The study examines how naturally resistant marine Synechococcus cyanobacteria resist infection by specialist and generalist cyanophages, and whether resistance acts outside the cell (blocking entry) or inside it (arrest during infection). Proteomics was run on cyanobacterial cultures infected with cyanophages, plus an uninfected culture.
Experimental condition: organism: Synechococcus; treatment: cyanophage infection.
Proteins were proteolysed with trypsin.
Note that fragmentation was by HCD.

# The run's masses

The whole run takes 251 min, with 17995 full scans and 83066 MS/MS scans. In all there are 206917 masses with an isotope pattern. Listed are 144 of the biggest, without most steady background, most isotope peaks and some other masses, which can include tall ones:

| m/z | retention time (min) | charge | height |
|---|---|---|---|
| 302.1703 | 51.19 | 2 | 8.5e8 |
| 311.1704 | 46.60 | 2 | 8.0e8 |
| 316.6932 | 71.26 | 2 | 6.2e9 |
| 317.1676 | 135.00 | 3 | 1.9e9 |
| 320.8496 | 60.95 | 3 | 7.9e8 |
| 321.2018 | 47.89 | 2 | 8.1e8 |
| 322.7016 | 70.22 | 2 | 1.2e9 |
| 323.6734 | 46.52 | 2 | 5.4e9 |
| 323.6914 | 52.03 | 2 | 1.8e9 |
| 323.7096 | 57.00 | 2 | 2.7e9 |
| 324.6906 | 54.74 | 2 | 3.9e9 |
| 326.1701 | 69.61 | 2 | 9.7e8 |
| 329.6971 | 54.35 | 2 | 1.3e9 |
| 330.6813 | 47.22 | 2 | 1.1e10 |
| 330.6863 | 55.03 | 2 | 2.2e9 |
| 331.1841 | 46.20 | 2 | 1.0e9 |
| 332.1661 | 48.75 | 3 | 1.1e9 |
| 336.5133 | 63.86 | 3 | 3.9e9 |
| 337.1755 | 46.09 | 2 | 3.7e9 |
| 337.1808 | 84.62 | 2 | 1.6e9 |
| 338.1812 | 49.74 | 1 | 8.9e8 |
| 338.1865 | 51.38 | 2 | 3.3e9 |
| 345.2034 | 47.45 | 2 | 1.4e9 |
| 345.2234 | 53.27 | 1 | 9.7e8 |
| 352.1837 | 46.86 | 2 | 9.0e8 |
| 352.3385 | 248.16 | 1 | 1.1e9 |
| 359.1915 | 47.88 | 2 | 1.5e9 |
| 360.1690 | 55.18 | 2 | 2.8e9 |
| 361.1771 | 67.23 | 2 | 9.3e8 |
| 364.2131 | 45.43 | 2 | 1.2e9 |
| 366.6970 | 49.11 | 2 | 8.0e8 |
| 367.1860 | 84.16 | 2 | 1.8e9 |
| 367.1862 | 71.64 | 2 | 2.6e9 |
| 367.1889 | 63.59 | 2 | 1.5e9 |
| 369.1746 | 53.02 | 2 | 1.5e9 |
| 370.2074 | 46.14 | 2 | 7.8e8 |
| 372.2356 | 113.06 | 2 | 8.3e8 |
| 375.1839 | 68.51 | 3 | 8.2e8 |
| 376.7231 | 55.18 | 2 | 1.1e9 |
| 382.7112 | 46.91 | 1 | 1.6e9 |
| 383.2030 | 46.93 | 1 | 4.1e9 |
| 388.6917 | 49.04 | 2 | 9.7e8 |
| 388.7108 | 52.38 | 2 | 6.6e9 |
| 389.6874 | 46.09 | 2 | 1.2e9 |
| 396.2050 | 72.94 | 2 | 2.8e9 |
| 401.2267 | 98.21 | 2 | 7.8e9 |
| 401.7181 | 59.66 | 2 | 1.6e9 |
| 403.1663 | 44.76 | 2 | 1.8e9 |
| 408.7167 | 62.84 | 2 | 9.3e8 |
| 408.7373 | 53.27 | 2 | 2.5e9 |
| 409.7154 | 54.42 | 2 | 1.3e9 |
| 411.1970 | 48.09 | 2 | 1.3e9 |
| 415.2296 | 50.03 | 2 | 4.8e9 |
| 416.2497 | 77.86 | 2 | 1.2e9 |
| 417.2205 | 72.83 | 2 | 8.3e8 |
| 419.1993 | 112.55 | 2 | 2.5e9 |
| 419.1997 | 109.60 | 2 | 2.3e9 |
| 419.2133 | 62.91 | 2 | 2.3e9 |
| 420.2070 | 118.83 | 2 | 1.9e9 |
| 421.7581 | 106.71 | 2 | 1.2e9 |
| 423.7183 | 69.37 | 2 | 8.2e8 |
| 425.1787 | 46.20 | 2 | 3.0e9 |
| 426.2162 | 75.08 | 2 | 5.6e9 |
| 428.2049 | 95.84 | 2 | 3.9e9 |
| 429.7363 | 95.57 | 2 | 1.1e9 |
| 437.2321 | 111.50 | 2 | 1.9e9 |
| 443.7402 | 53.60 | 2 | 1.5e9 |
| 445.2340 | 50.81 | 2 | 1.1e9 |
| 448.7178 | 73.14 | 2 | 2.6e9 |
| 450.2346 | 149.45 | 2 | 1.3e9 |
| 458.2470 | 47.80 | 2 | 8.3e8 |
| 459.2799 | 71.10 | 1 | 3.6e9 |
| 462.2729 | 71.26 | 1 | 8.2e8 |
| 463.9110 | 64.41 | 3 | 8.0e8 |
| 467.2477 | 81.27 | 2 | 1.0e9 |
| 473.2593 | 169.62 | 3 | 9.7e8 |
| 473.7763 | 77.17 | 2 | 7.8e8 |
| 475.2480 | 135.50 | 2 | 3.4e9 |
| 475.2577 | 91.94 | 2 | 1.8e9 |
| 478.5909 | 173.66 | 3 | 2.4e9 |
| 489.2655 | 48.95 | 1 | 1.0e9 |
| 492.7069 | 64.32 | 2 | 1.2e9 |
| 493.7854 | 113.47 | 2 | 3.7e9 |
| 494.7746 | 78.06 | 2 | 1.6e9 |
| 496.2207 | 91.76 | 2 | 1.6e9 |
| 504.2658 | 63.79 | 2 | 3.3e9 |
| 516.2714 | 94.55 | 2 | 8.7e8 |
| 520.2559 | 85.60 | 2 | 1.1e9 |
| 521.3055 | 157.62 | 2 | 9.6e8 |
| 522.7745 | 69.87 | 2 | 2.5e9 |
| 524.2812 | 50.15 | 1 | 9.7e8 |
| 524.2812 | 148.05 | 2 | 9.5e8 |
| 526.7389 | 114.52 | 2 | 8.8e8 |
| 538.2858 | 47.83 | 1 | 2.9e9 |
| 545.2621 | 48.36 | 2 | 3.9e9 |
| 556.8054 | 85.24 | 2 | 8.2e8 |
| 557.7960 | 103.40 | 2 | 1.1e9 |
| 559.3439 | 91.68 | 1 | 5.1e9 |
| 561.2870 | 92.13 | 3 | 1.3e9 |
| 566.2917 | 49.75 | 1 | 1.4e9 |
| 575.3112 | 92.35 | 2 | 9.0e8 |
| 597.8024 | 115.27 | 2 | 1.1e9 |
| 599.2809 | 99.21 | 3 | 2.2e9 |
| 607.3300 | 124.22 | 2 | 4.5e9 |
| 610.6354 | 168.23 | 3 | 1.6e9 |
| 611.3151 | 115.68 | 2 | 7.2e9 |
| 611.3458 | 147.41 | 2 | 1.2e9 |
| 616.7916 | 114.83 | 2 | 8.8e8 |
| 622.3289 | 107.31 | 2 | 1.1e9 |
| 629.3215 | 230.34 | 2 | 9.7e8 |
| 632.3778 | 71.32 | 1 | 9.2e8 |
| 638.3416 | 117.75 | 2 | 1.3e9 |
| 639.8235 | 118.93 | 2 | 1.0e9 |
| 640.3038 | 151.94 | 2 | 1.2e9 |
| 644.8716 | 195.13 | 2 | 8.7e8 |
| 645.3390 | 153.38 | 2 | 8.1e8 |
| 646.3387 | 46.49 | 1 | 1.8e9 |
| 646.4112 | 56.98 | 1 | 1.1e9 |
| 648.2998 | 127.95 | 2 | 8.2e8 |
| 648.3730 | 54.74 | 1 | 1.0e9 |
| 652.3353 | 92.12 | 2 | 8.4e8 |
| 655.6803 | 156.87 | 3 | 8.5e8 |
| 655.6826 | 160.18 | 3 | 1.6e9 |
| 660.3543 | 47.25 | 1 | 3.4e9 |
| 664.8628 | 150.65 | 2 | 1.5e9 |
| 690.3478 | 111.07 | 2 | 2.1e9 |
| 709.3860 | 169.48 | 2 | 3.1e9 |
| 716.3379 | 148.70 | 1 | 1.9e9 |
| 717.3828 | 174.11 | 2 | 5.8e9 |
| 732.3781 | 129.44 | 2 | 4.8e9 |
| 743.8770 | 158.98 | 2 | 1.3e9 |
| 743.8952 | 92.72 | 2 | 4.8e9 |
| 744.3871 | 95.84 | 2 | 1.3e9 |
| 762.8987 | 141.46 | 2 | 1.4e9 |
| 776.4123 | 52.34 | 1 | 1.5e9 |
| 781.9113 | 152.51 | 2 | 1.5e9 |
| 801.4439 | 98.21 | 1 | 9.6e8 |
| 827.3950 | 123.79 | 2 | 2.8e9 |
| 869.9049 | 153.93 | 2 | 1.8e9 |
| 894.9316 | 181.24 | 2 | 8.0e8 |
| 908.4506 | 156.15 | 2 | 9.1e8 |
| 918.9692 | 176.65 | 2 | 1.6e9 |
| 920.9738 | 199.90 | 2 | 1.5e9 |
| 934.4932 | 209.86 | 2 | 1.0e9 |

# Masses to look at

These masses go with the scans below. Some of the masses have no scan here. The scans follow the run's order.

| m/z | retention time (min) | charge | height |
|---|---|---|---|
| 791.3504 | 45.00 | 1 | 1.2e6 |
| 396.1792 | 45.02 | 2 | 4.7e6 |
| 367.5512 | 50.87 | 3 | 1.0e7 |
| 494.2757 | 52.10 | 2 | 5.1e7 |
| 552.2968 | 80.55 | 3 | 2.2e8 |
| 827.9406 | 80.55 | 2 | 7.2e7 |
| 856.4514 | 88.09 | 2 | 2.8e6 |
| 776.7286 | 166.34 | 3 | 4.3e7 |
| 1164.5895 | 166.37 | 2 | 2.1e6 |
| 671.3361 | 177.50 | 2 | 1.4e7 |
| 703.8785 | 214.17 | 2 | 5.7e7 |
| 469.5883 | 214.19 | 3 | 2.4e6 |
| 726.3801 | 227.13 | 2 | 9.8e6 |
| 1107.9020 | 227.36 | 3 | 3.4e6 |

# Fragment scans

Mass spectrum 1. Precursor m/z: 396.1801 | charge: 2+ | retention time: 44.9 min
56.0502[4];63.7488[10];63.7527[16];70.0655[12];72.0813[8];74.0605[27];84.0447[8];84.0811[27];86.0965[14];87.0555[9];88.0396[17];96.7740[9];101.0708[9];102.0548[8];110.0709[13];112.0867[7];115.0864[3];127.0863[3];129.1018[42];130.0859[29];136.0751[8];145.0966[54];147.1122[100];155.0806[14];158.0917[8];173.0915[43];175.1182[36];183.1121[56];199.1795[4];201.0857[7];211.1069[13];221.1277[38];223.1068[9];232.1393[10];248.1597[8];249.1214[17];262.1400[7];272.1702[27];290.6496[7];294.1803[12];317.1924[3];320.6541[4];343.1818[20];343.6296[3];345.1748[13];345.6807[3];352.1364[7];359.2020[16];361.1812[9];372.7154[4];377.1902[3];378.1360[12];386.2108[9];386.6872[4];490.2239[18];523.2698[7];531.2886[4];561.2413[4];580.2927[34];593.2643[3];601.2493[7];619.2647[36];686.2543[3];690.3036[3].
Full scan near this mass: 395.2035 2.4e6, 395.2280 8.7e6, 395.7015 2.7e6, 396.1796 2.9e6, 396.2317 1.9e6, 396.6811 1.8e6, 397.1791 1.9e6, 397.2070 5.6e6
Best hit: TAEEEGR [confident]
Marked peaks: 74.0605: a1 | 84.0447: E-18 immonium | 102.0548: E immonium | 112.0867: R-17 immonium | 145.0966: a2 | 155.0806: b2-18 | 158.0917: y1-17 | 173.0915: b2 | 175.1182: y1 | 232.1393: y2 | 361.1812: y3 | 490.2239: y4 | 601.2493: y5-18 | 619.2647: y5 | 690.3036: y6

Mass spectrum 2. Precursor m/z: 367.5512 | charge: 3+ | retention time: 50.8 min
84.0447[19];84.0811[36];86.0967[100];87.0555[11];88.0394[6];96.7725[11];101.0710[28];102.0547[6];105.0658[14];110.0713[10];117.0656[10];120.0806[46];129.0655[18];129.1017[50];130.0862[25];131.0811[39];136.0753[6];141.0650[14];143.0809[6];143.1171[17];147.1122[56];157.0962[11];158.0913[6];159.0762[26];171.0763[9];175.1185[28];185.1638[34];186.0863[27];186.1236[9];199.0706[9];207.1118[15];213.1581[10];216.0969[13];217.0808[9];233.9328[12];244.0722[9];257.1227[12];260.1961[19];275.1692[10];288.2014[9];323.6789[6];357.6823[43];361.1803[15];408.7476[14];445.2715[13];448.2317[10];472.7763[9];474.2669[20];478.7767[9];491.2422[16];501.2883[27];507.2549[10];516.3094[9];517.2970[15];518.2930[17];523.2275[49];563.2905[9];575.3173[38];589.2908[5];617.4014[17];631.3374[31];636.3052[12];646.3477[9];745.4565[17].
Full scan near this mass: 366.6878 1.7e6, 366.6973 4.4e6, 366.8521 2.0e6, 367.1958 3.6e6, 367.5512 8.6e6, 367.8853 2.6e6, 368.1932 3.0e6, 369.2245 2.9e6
Best hit: VGGAAQTK[Carbamidomethyl]AIK [likely]
Marked peaks: 84.0447: Q-17 immonium | 84.0811: K-17 immonium | 86.0967: L/I immonium | 101.0710: Q immonium | 129.1017: a2 | 130.0862: y1-17 | 147.1122: y1 | 157.0962: b2 | 186.0863: internal GGA | 186.1236: a3 | 257.1227: internal GGAA | 260.1961: y2 | 408.7476: y7^2+ | 472.7763: y9^2+ | 501.2883: y10^2+ | 617.4014: y5 | 745.4565: y6

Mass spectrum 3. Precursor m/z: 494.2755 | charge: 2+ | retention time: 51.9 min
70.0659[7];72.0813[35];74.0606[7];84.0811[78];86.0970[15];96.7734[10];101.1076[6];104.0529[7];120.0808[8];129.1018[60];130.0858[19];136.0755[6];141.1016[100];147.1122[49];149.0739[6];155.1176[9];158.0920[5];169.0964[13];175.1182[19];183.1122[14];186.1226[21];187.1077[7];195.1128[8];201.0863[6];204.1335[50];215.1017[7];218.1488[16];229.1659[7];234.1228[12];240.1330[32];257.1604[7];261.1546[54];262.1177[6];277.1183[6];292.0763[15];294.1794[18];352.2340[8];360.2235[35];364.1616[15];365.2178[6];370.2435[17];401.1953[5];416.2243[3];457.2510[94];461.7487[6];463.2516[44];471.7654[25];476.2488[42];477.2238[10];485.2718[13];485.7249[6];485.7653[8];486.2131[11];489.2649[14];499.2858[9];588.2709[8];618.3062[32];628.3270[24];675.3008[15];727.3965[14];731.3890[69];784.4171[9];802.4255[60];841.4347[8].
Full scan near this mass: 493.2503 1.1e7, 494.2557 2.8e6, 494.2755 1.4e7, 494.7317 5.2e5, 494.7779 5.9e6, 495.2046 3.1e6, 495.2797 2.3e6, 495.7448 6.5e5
Best hit: K[Carbamidomethyl]AIEEVGGK [possible]; alternatively [Carbamidomethyl]-KAIEEVGGK [possible]
Same sequence; the site is what is uncertain.
Marked peaks (first sequence): 72.0813: V immonium | 84.0811: K-17 immonium | 86.0970: L/I immonium | 101.1076: K immonium | 129.1018: y1-18 | 130.0858: y1-17 | 147.1122: y1 | 186.1226: y2-18 | 187.1077: y2-17 | 204.1335: y2 | 229.1659: a2 | 240.1330: b2-17 | 257.1604: b2 | 261.1546: y3 | 352.2340: b3-18 | 360.2235: y4 | 370.2435: b3 | 485.2718: precursor-18^2+ | 485.7653: precursor-17^2+ | 489.2649: y5 | 499.2858: b4 | 618.3062: y6 | 628.3270: b5 | 727.3965: b6 | 731.3890: y7 | 784.4171: b7 | 802.4255: y8 | 841.4347: b8

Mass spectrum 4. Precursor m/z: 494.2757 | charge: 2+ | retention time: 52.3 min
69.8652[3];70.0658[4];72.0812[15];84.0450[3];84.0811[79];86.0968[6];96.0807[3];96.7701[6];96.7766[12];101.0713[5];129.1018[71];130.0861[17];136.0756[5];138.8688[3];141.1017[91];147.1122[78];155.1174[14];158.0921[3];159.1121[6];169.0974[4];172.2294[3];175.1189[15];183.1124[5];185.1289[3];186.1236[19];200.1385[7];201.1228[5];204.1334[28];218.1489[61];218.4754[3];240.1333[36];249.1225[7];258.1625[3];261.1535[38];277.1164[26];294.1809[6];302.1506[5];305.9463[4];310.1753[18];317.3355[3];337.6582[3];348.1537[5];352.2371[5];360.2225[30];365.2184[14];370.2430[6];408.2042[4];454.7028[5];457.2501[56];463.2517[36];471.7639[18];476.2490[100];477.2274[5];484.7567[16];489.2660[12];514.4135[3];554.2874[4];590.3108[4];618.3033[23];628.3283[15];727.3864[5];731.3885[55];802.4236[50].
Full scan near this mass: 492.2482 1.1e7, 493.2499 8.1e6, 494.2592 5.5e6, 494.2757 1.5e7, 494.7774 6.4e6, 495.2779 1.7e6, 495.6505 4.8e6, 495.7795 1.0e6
Best hit: K[Carbamidomethyl]AIEEVGGK [possible]; alternatively [Carbamidomethyl]-KAIEEVGGK [unlikely]
Same sequence; the site is what is uncertain.
Marked peaks (first sequence): 72.0812: V immonium | 84.0450: E-18 immonium | 84.0811: K-17 immonium | 86.0968: L/I immonium | 129.1018: y1-18 | 130.0861: y1-17 | 147.1122: y1 | 186.1236: y2-18 | 204.1334: y2 | 240.1333: b2-17 | 261.1535: y3 | 352.2371: b3-18 | 360.2225: y4 | 370.2430: b3 | 489.2660: y5 | 618.3033: y6 | 628.3283: b5 | 727.3864: b6 | 731.3885: y7 | 802.4236: y8

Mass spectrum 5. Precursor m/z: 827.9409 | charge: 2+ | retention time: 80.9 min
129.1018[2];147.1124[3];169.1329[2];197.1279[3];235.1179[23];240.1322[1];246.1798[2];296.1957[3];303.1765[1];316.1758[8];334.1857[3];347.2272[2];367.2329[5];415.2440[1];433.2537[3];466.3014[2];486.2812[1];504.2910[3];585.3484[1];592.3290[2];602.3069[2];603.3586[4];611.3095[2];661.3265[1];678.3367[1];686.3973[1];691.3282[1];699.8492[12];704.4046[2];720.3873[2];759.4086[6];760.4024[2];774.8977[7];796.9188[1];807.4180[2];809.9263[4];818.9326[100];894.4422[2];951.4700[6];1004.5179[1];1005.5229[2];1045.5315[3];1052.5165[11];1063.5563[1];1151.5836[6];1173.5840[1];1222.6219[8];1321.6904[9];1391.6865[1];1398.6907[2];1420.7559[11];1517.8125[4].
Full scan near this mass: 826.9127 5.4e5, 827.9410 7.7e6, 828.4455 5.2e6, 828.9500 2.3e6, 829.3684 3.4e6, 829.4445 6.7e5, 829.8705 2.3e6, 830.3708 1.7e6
Best hit: HPVVAVTGSSGAGTSTVK [confident]
Marked peaks: 129.1018: y1-18 | 147.1124: y1 | 169.1329: internal PV-28 | 197.1279: internal PV | 235.1179: b2 | 246.1798: y2 | 296.1957: internal PVV | 316.1758: b3-18 | 334.1857: b3 | 347.2272: y3 | 367.2329: internal PVVA | 415.2440: b4-18 | 433.2537: b4 | 466.3014: internal PVVAV | 486.2812: b5-18 | 504.2910: b5 | 585.3484: b6-18 | 592.3290: y6 | 602.3069: b14-18^2+ | 603.3586: b6 | 611.3095: b14^2+ | 686.3973: b7-18 | 704.4046: b7 | 720.3873: y8 | 759.4086: y17^2+ | 807.4180: y9 | 818.9326: precursor-18^2+ | 894.4422: y10 | 951.4700: y11 | 1045.5315: b12-18 | 1052.5165: y12 | 1063.5563: b12 | 1151.5836: y13 | 1222.6219: y14 | 1321.6904: y15 | 1391.6865: b16-18 | 1420.7559: y16 | 1517.8125: y17

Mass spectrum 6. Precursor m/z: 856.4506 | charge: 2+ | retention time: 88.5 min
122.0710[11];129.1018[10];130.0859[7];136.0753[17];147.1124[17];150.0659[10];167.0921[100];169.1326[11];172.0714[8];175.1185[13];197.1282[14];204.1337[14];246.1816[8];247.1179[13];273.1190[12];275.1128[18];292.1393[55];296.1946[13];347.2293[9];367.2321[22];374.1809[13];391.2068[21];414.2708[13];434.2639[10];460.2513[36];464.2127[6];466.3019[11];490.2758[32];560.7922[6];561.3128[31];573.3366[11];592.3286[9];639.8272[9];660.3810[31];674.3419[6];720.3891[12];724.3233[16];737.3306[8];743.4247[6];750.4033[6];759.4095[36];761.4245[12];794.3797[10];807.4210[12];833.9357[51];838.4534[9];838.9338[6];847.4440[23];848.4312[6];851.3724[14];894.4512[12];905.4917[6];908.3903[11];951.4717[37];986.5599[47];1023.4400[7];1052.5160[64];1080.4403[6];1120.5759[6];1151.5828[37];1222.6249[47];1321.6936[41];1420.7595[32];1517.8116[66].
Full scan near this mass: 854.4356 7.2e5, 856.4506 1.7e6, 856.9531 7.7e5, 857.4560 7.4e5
Relative to scan 5, the neutral mass is about 57.02 Da heavier. Shared peaks include that scan's y11, y12, y13, y14, y15, y16, y17 and y17^2+. Shifted by that mass: that scan's b2 to 292.1393, b3 to 391.2068, b4 to 490.2758, b5 to 561.3128, b6 to 660.3810.
Best hit: H[Carbamidomethyl]PVVAVTGSSGAGTSTVK [probable]
Marked peaks: 129.1018: y1-18 | 130.0859: y1-17 | 147.1124: y1 | 167.0921: a1 | 169.1326: internal PV-28 | 197.1282: internal PV | 246.1816: y2 | 273.1190: internal SGAG | 292.1393: b2 | 296.1946: internal PVV | 347.2293: y3 | 367.2321: internal PVVA | 391.2068: b3 | 434.2639: y4 | 466.3019: internal PVVAV | 490.2758: b4 | 560.7922: b12^2+ | 561.3128: b5 | 592.3286: y6 | 639.8272: b14^2+ | 660.3810: b6 | 674.3419: b15-18^2+ | 720.3891: y8 | 743.4247: b7-18 | 750.4033: y17-18^2+ | 759.4095: y17^2+ | 761.4245: b7 | 807.4210: y9 | 847.4440: precursor-18^2+ | 894.4512: y10 | 905.4917: b9 | 951.4717: y11 | 1052.5160: y12 | 1120.5759: b12 | 1151.5828: y13 | 1222.6249: y14 | 1321.6936: y15 | 1420.7595: y16 | 1517.8116: y17

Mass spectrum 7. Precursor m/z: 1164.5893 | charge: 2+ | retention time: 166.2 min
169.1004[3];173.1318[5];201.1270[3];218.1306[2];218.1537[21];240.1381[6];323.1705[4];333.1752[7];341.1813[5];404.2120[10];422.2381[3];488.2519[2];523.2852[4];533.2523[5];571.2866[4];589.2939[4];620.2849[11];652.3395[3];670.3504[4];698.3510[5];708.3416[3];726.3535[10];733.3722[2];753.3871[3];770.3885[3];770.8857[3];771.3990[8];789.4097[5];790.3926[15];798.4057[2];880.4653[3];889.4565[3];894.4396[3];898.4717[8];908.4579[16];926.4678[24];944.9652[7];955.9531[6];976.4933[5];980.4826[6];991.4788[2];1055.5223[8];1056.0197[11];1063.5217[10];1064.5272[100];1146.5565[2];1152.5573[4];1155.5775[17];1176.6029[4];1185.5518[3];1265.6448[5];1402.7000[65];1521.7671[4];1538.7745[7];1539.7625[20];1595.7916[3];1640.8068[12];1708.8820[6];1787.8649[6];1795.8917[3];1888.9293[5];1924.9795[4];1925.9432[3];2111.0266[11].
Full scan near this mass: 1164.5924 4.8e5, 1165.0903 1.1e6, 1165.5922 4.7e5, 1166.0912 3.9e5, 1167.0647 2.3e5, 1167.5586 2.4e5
Best hit: SIPAATFTHPEISSVGLSEADAK [confident]
Marked peaks: 173.1318: a2 | 201.1270: b2 | 218.1537: y2 | 333.1752: y3 | 341.1813: internal PAAT | 404.2120: y4 | 422.2381: b5-18 | 488.2519: internal PAATF | 523.2852: b6-18 | 533.2523: y5 | 589.2939: internal PAATFT | 620.2849: y6 | 670.3504: b7-18 | 733.3722: y7 | 770.3885: y15^2+ | 770.8857: y15^2+ isotope | 771.3990: b8-18 | 789.4097: b8 | 790.3926: y8 | 798.4057: b16^2+ | 889.4565: y9 | 894.4396: y17^2+ | 898.4717: b18^2+ | 908.4579: b9-18 | 926.4678: b9 | 944.9652: y18^2+ | 976.4933: y10 | 980.4826: y19^2+ | 1055.5223: y21-18^2+ | 1056.0197: b21^2+ | 1063.5217: y11 | 1064.5272: y21^2+ | 1152.5573: b11 | 1155.5775: precursor-18^2+ | 1176.6029: y12 | 1265.6448: b12 | 1402.7000: y14 | 1521.7671: y15-18 | 1538.7745: b15 | 1539.7625: y15 | 1595.7916: b16 | 1640.8068: y16 | 1708.8820: b17 | 1787.8649: y17 | 1795.8917: b18 | 1888.9293: y18 | 1924.9795: b19 | 2111.0266: b21

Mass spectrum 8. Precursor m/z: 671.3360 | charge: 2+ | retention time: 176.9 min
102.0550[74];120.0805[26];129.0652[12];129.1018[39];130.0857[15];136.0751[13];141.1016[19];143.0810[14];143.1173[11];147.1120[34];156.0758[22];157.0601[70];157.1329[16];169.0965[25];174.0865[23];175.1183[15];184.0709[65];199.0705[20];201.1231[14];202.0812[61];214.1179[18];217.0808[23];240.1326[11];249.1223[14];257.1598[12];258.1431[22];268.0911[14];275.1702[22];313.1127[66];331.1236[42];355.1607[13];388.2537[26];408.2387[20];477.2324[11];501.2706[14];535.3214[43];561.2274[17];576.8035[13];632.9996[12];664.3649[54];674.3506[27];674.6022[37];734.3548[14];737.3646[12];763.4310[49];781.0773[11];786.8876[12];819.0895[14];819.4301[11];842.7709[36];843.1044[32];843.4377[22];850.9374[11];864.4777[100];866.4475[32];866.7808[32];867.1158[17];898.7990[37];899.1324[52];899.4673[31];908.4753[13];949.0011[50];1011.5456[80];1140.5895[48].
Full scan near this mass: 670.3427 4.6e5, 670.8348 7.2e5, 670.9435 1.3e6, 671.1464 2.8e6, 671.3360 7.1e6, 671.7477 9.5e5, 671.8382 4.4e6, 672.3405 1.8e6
Best hit: [Carbamidomethyl]-GSEFTVEFLQK [likely]
Marked peaks: 102.0550: E immonium | 120.0805: F immonium | 129.1018: y1-18 | 130.0857: y1-17 | 147.1120: y1 | 174.0865: a2 | 184.0709: b2-18 | 199.0705: internal SE-18 | 201.1231: internal TV | 202.0812: b2 | 217.0808: internal SE | 249.1223: internal FT | 257.1598: y2-18 | 258.1431: y2-17 | 275.1702: y2 | 313.1127: b3-18 | 331.1236: b3 | 388.2537: y3 | 477.2324: internal EFTV | 535.3214: y4 | 561.2274: b5-18 | 664.3649: y5 | 763.4310: y6 | 864.4777: y7 | 1011.5456: y8 | 1140.5895: y9

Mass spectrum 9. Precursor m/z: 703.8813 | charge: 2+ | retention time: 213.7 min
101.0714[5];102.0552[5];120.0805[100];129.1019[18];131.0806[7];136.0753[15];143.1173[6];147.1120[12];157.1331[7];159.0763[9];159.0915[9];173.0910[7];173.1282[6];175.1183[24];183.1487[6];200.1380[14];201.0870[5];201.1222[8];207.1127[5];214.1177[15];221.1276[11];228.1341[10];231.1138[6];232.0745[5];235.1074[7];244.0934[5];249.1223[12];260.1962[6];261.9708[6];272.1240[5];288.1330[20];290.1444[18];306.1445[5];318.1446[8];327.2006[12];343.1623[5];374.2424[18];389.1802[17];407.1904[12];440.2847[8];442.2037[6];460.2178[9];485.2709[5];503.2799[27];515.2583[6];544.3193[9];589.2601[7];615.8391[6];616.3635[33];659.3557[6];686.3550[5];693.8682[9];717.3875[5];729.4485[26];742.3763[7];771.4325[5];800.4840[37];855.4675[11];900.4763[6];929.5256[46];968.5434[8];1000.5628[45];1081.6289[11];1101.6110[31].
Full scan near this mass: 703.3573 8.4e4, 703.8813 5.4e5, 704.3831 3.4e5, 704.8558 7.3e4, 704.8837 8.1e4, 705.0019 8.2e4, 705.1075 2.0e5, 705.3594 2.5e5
Best hit: ASFTAEALLENLK [confident]
Marked peaks: 102.0552: E immonium | 120.0805: F immonium | 129.1019: y1-18 | 131.0806: a2 | 147.1120: y1 | 159.0763: b2 | 173.0910: internal TA | 200.1380: internal NL-28 | 201.0870: internal AE | 207.1127: internal SF-28 | 221.1276: internal FT-28 | 228.1341: internal NL | 231.1138: internal FT-18 | 235.1074: internal SF | 244.0934: internal EN | 249.1223: internal FT | 260.1962: y2 | 272.1240: internal AEA | 288.1330: b3-18 | 306.1445: b3 | 374.2424: y3 | 389.1802: b4-18 | 407.1904: b4 | 460.2178: b5-18 | 485.2709: y4-18 | 503.2799: y4 | 589.2601: b6-18 | 615.8391: y11-18^2+ | 616.3635: y5 | 659.3557: y12-18^2+ | 729.4485: y6 | 800.4840: y7 | 929.5256: y8 | 1000.5628: y9 | 1101.6110: y10

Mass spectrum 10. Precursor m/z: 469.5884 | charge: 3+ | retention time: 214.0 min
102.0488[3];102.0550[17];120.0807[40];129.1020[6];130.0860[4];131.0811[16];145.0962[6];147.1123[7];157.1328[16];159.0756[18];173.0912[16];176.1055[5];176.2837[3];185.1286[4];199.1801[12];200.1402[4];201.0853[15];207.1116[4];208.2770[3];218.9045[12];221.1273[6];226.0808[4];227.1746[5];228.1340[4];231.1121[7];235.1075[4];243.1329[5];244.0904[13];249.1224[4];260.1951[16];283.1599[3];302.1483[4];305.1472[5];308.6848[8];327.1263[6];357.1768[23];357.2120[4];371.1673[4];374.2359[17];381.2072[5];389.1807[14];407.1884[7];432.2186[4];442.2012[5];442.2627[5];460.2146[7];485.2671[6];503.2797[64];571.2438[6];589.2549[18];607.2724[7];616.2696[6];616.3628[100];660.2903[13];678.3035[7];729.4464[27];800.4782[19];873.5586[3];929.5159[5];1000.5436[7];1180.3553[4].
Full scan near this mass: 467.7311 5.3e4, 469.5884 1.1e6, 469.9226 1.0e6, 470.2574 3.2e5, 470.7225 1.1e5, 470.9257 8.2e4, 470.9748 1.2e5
Same neutral mass as scan 9, at another charge and at about the same time. Shared peaks include that scan's y1, y2, y3, y4, y5, y6, y7 and y8.
Best hit: ASFTAEALLENLK [confident]
Marked peaks: 102.0550: E immonium | 120.0807: F immonium | 129.1020: y1-18 | 130.0860: y1-17 | 131.0811: a2 | 145.0962: internal TA-28 | 147.1123: y1 | 157.1328: internal AL-28 | 159.0756: b2 | 173.0912: internal TA | 185.1286: internal AL | 199.1801: internal LL-28 | 200.1402: internal NL-28 | 201.0853: internal AE | 207.1116: internal SF-28 | 221.1273: internal FT-28 | 226.0808: internal EN-18 | 227.1746: internal LL | 228.1340: internal NL | 231.1121: internal FT-18 | 235.1075: internal SF | 243.1329: internal LE | 244.0904: internal EN | 249.1224: internal FT | 260.1951: y2 | 308.6848: y5^2+ | 357.1768: internal LEN | 357.2120: y3-17 | 374.2359: y3 | 389.1807: b4-18 | 407.1884: b4 | 460.2146: b5-18 | 485.2671: y4-18 | 503.2797: y4 | 589.2549: b6-18 | 607.2724: b6 | 616.3628: y5 | 660.2903: b7-18 | 678.3035: b7 | 729.4464: y6 | 800.4782: y7 | 929.5159: y8

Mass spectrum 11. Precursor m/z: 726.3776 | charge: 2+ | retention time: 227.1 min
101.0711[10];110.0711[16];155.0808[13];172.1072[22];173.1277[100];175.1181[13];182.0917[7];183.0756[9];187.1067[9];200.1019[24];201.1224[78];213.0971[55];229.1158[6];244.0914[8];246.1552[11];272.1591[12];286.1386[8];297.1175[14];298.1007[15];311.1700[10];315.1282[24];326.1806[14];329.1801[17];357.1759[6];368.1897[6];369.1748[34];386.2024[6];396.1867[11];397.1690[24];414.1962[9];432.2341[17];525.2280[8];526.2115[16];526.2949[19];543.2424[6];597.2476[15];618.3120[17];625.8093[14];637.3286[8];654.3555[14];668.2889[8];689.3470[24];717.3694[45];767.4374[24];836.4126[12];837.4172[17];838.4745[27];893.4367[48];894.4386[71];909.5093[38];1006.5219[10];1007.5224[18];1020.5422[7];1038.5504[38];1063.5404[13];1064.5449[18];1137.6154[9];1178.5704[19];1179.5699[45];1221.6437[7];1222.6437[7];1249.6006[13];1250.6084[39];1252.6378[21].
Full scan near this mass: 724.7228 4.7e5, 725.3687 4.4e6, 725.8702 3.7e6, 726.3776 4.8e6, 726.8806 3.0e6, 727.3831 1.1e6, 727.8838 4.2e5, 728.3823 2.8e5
Best hit: QADVEAALQSLIHG [confident]
Marked peaks: 101.0711: a1 | 110.0711: H immonium | 172.1072: a2 | 173.1277: internal SL-28 | 182.0917: b2-18 | 183.0756: b2-17 | 200.1019: b2 | 201.1224: internal SL | 213.0971: y2 | 229.1158: internal VE | 286.1386: internal ADV | 297.1175: b3-18 | 298.1007: b3-17 | 311.1700: internal LQS-18 | 315.1282: b3 | 326.1806: y3 | 329.1801: internal LQS | 386.2024: a4 | 396.1867: b4-18 | 397.1690: b4-17 | 414.1962: b4 | 525.2280: b5-18 | 526.2115: b5-17 | 526.2949: y5 | 543.2424: b5 | 597.2476: b6-17 | 618.3120: y12-17^2+ | 637.3286: y6-17 | 654.3555: y6 | 668.2889: b7-17 | 717.3694: precursor-18^2+ | 767.4374: y7 | 838.4745: y8 | 909.5093: y9 | 1020.5422: y10-18 | 1038.5504: y10 | 1137.6154: y11 | 1221.6437: b12-18 | 1222.6437: b12-18 isotope | 1252.6378: y12

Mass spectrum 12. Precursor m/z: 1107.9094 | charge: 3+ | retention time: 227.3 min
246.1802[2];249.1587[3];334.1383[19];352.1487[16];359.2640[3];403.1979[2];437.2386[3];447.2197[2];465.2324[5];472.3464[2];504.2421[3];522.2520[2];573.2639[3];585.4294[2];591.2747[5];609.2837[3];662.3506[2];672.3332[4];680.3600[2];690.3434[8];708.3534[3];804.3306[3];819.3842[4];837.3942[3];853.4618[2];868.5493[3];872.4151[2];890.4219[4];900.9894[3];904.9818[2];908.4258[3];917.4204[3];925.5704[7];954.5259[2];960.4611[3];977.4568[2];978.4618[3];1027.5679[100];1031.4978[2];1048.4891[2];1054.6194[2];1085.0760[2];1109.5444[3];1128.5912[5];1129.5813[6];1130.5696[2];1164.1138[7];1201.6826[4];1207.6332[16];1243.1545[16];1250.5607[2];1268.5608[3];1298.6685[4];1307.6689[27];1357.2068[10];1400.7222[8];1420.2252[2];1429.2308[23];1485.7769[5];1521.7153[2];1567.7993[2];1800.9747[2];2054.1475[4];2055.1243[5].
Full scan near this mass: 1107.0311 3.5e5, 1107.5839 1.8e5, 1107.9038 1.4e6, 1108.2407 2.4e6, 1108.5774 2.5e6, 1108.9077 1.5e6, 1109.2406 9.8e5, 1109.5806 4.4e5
Best hit: TSYLGSVEASASDPRPPEYIFEGPGELLLVK [probable]
Marked peaks: 246.1802: y2 | 334.1383: b3-18 | 352.1487: b3 | 359.2640: y3 | 437.2386: a4 | 447.2197: b4-18 | 465.2324: b4 | 472.3464: y4 | 504.2421: b5-18 | 522.2520: b5 | 585.4294: y5 | 591.2747: b6-18 | 609.2837: b6 | 680.3600: a7 | 690.3434: b7-18 | 708.3534: b7 | 819.3842: b8-18 | 837.3942: b8 | 868.5493: y8 | 890.4219: b9-18 | 900.9894: y16^2+ | 908.4258: b9 | 925.5704: y9 | 977.4568: b10-18 | 978.4618: b10-18 isotope | 1027.5679: y18^2+ | 1048.4891: b11-18 | 1054.6194: y10 | 1085.0760: y19^2+ | 1128.5912: y20^2+ | 1164.1138: y21^2+ | 1201.6826: y11 | 1207.6332: y22^2+ | 1243.1545: y23^2+ | 1250.5607: b13-18 | 1268.5608: b13 | 1298.6685: y24-18^2+ | 1307.6689: y24^2+ | 1357.2068: y25^2+ | 1400.7222: y26^2+ | 1420.2252: y27-18^2+ | 1429.2308: y27^2+ | 1485.7769: y28^2+ | 1521.7153: b15 | 1800.9747: y16 | 2054.1475: y18

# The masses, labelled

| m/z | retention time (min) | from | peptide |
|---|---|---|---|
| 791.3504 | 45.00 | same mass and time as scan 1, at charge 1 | TAEEEGR |
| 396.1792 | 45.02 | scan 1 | TAEEEGR |
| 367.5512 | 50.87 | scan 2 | VGGAAQTK[Carbamidomethyl]AIK (uncertain) |
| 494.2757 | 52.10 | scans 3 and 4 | K[Carbamidomethyl]AIEEVGGK (site uncertain) |
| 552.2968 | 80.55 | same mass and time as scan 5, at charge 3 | HPVVAVTGSSGAGTSTVK |
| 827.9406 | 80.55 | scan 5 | HPVVAVTGSSGAGTSTVK |
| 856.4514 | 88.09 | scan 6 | H[Carbamidomethyl]PVVAVTGSSGAGTSTVK |
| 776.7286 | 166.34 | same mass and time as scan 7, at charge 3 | SIPAATFTHPEISSVGLSEADAK |
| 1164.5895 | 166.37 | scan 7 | SIPAATFTHPEISSVGLSEADAK |
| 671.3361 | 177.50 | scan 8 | [Carbamidomethyl]-GSEFTVEFLQK (uncertain) |
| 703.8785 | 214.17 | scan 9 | ASFTAEALLENLK |
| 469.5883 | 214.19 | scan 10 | ASFTAEALLENLK |
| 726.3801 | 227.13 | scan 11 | QADVEAALQSLIHG |
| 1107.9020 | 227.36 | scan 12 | TSYLGSVEASASDPRPPEYIFEGPGELLLVK |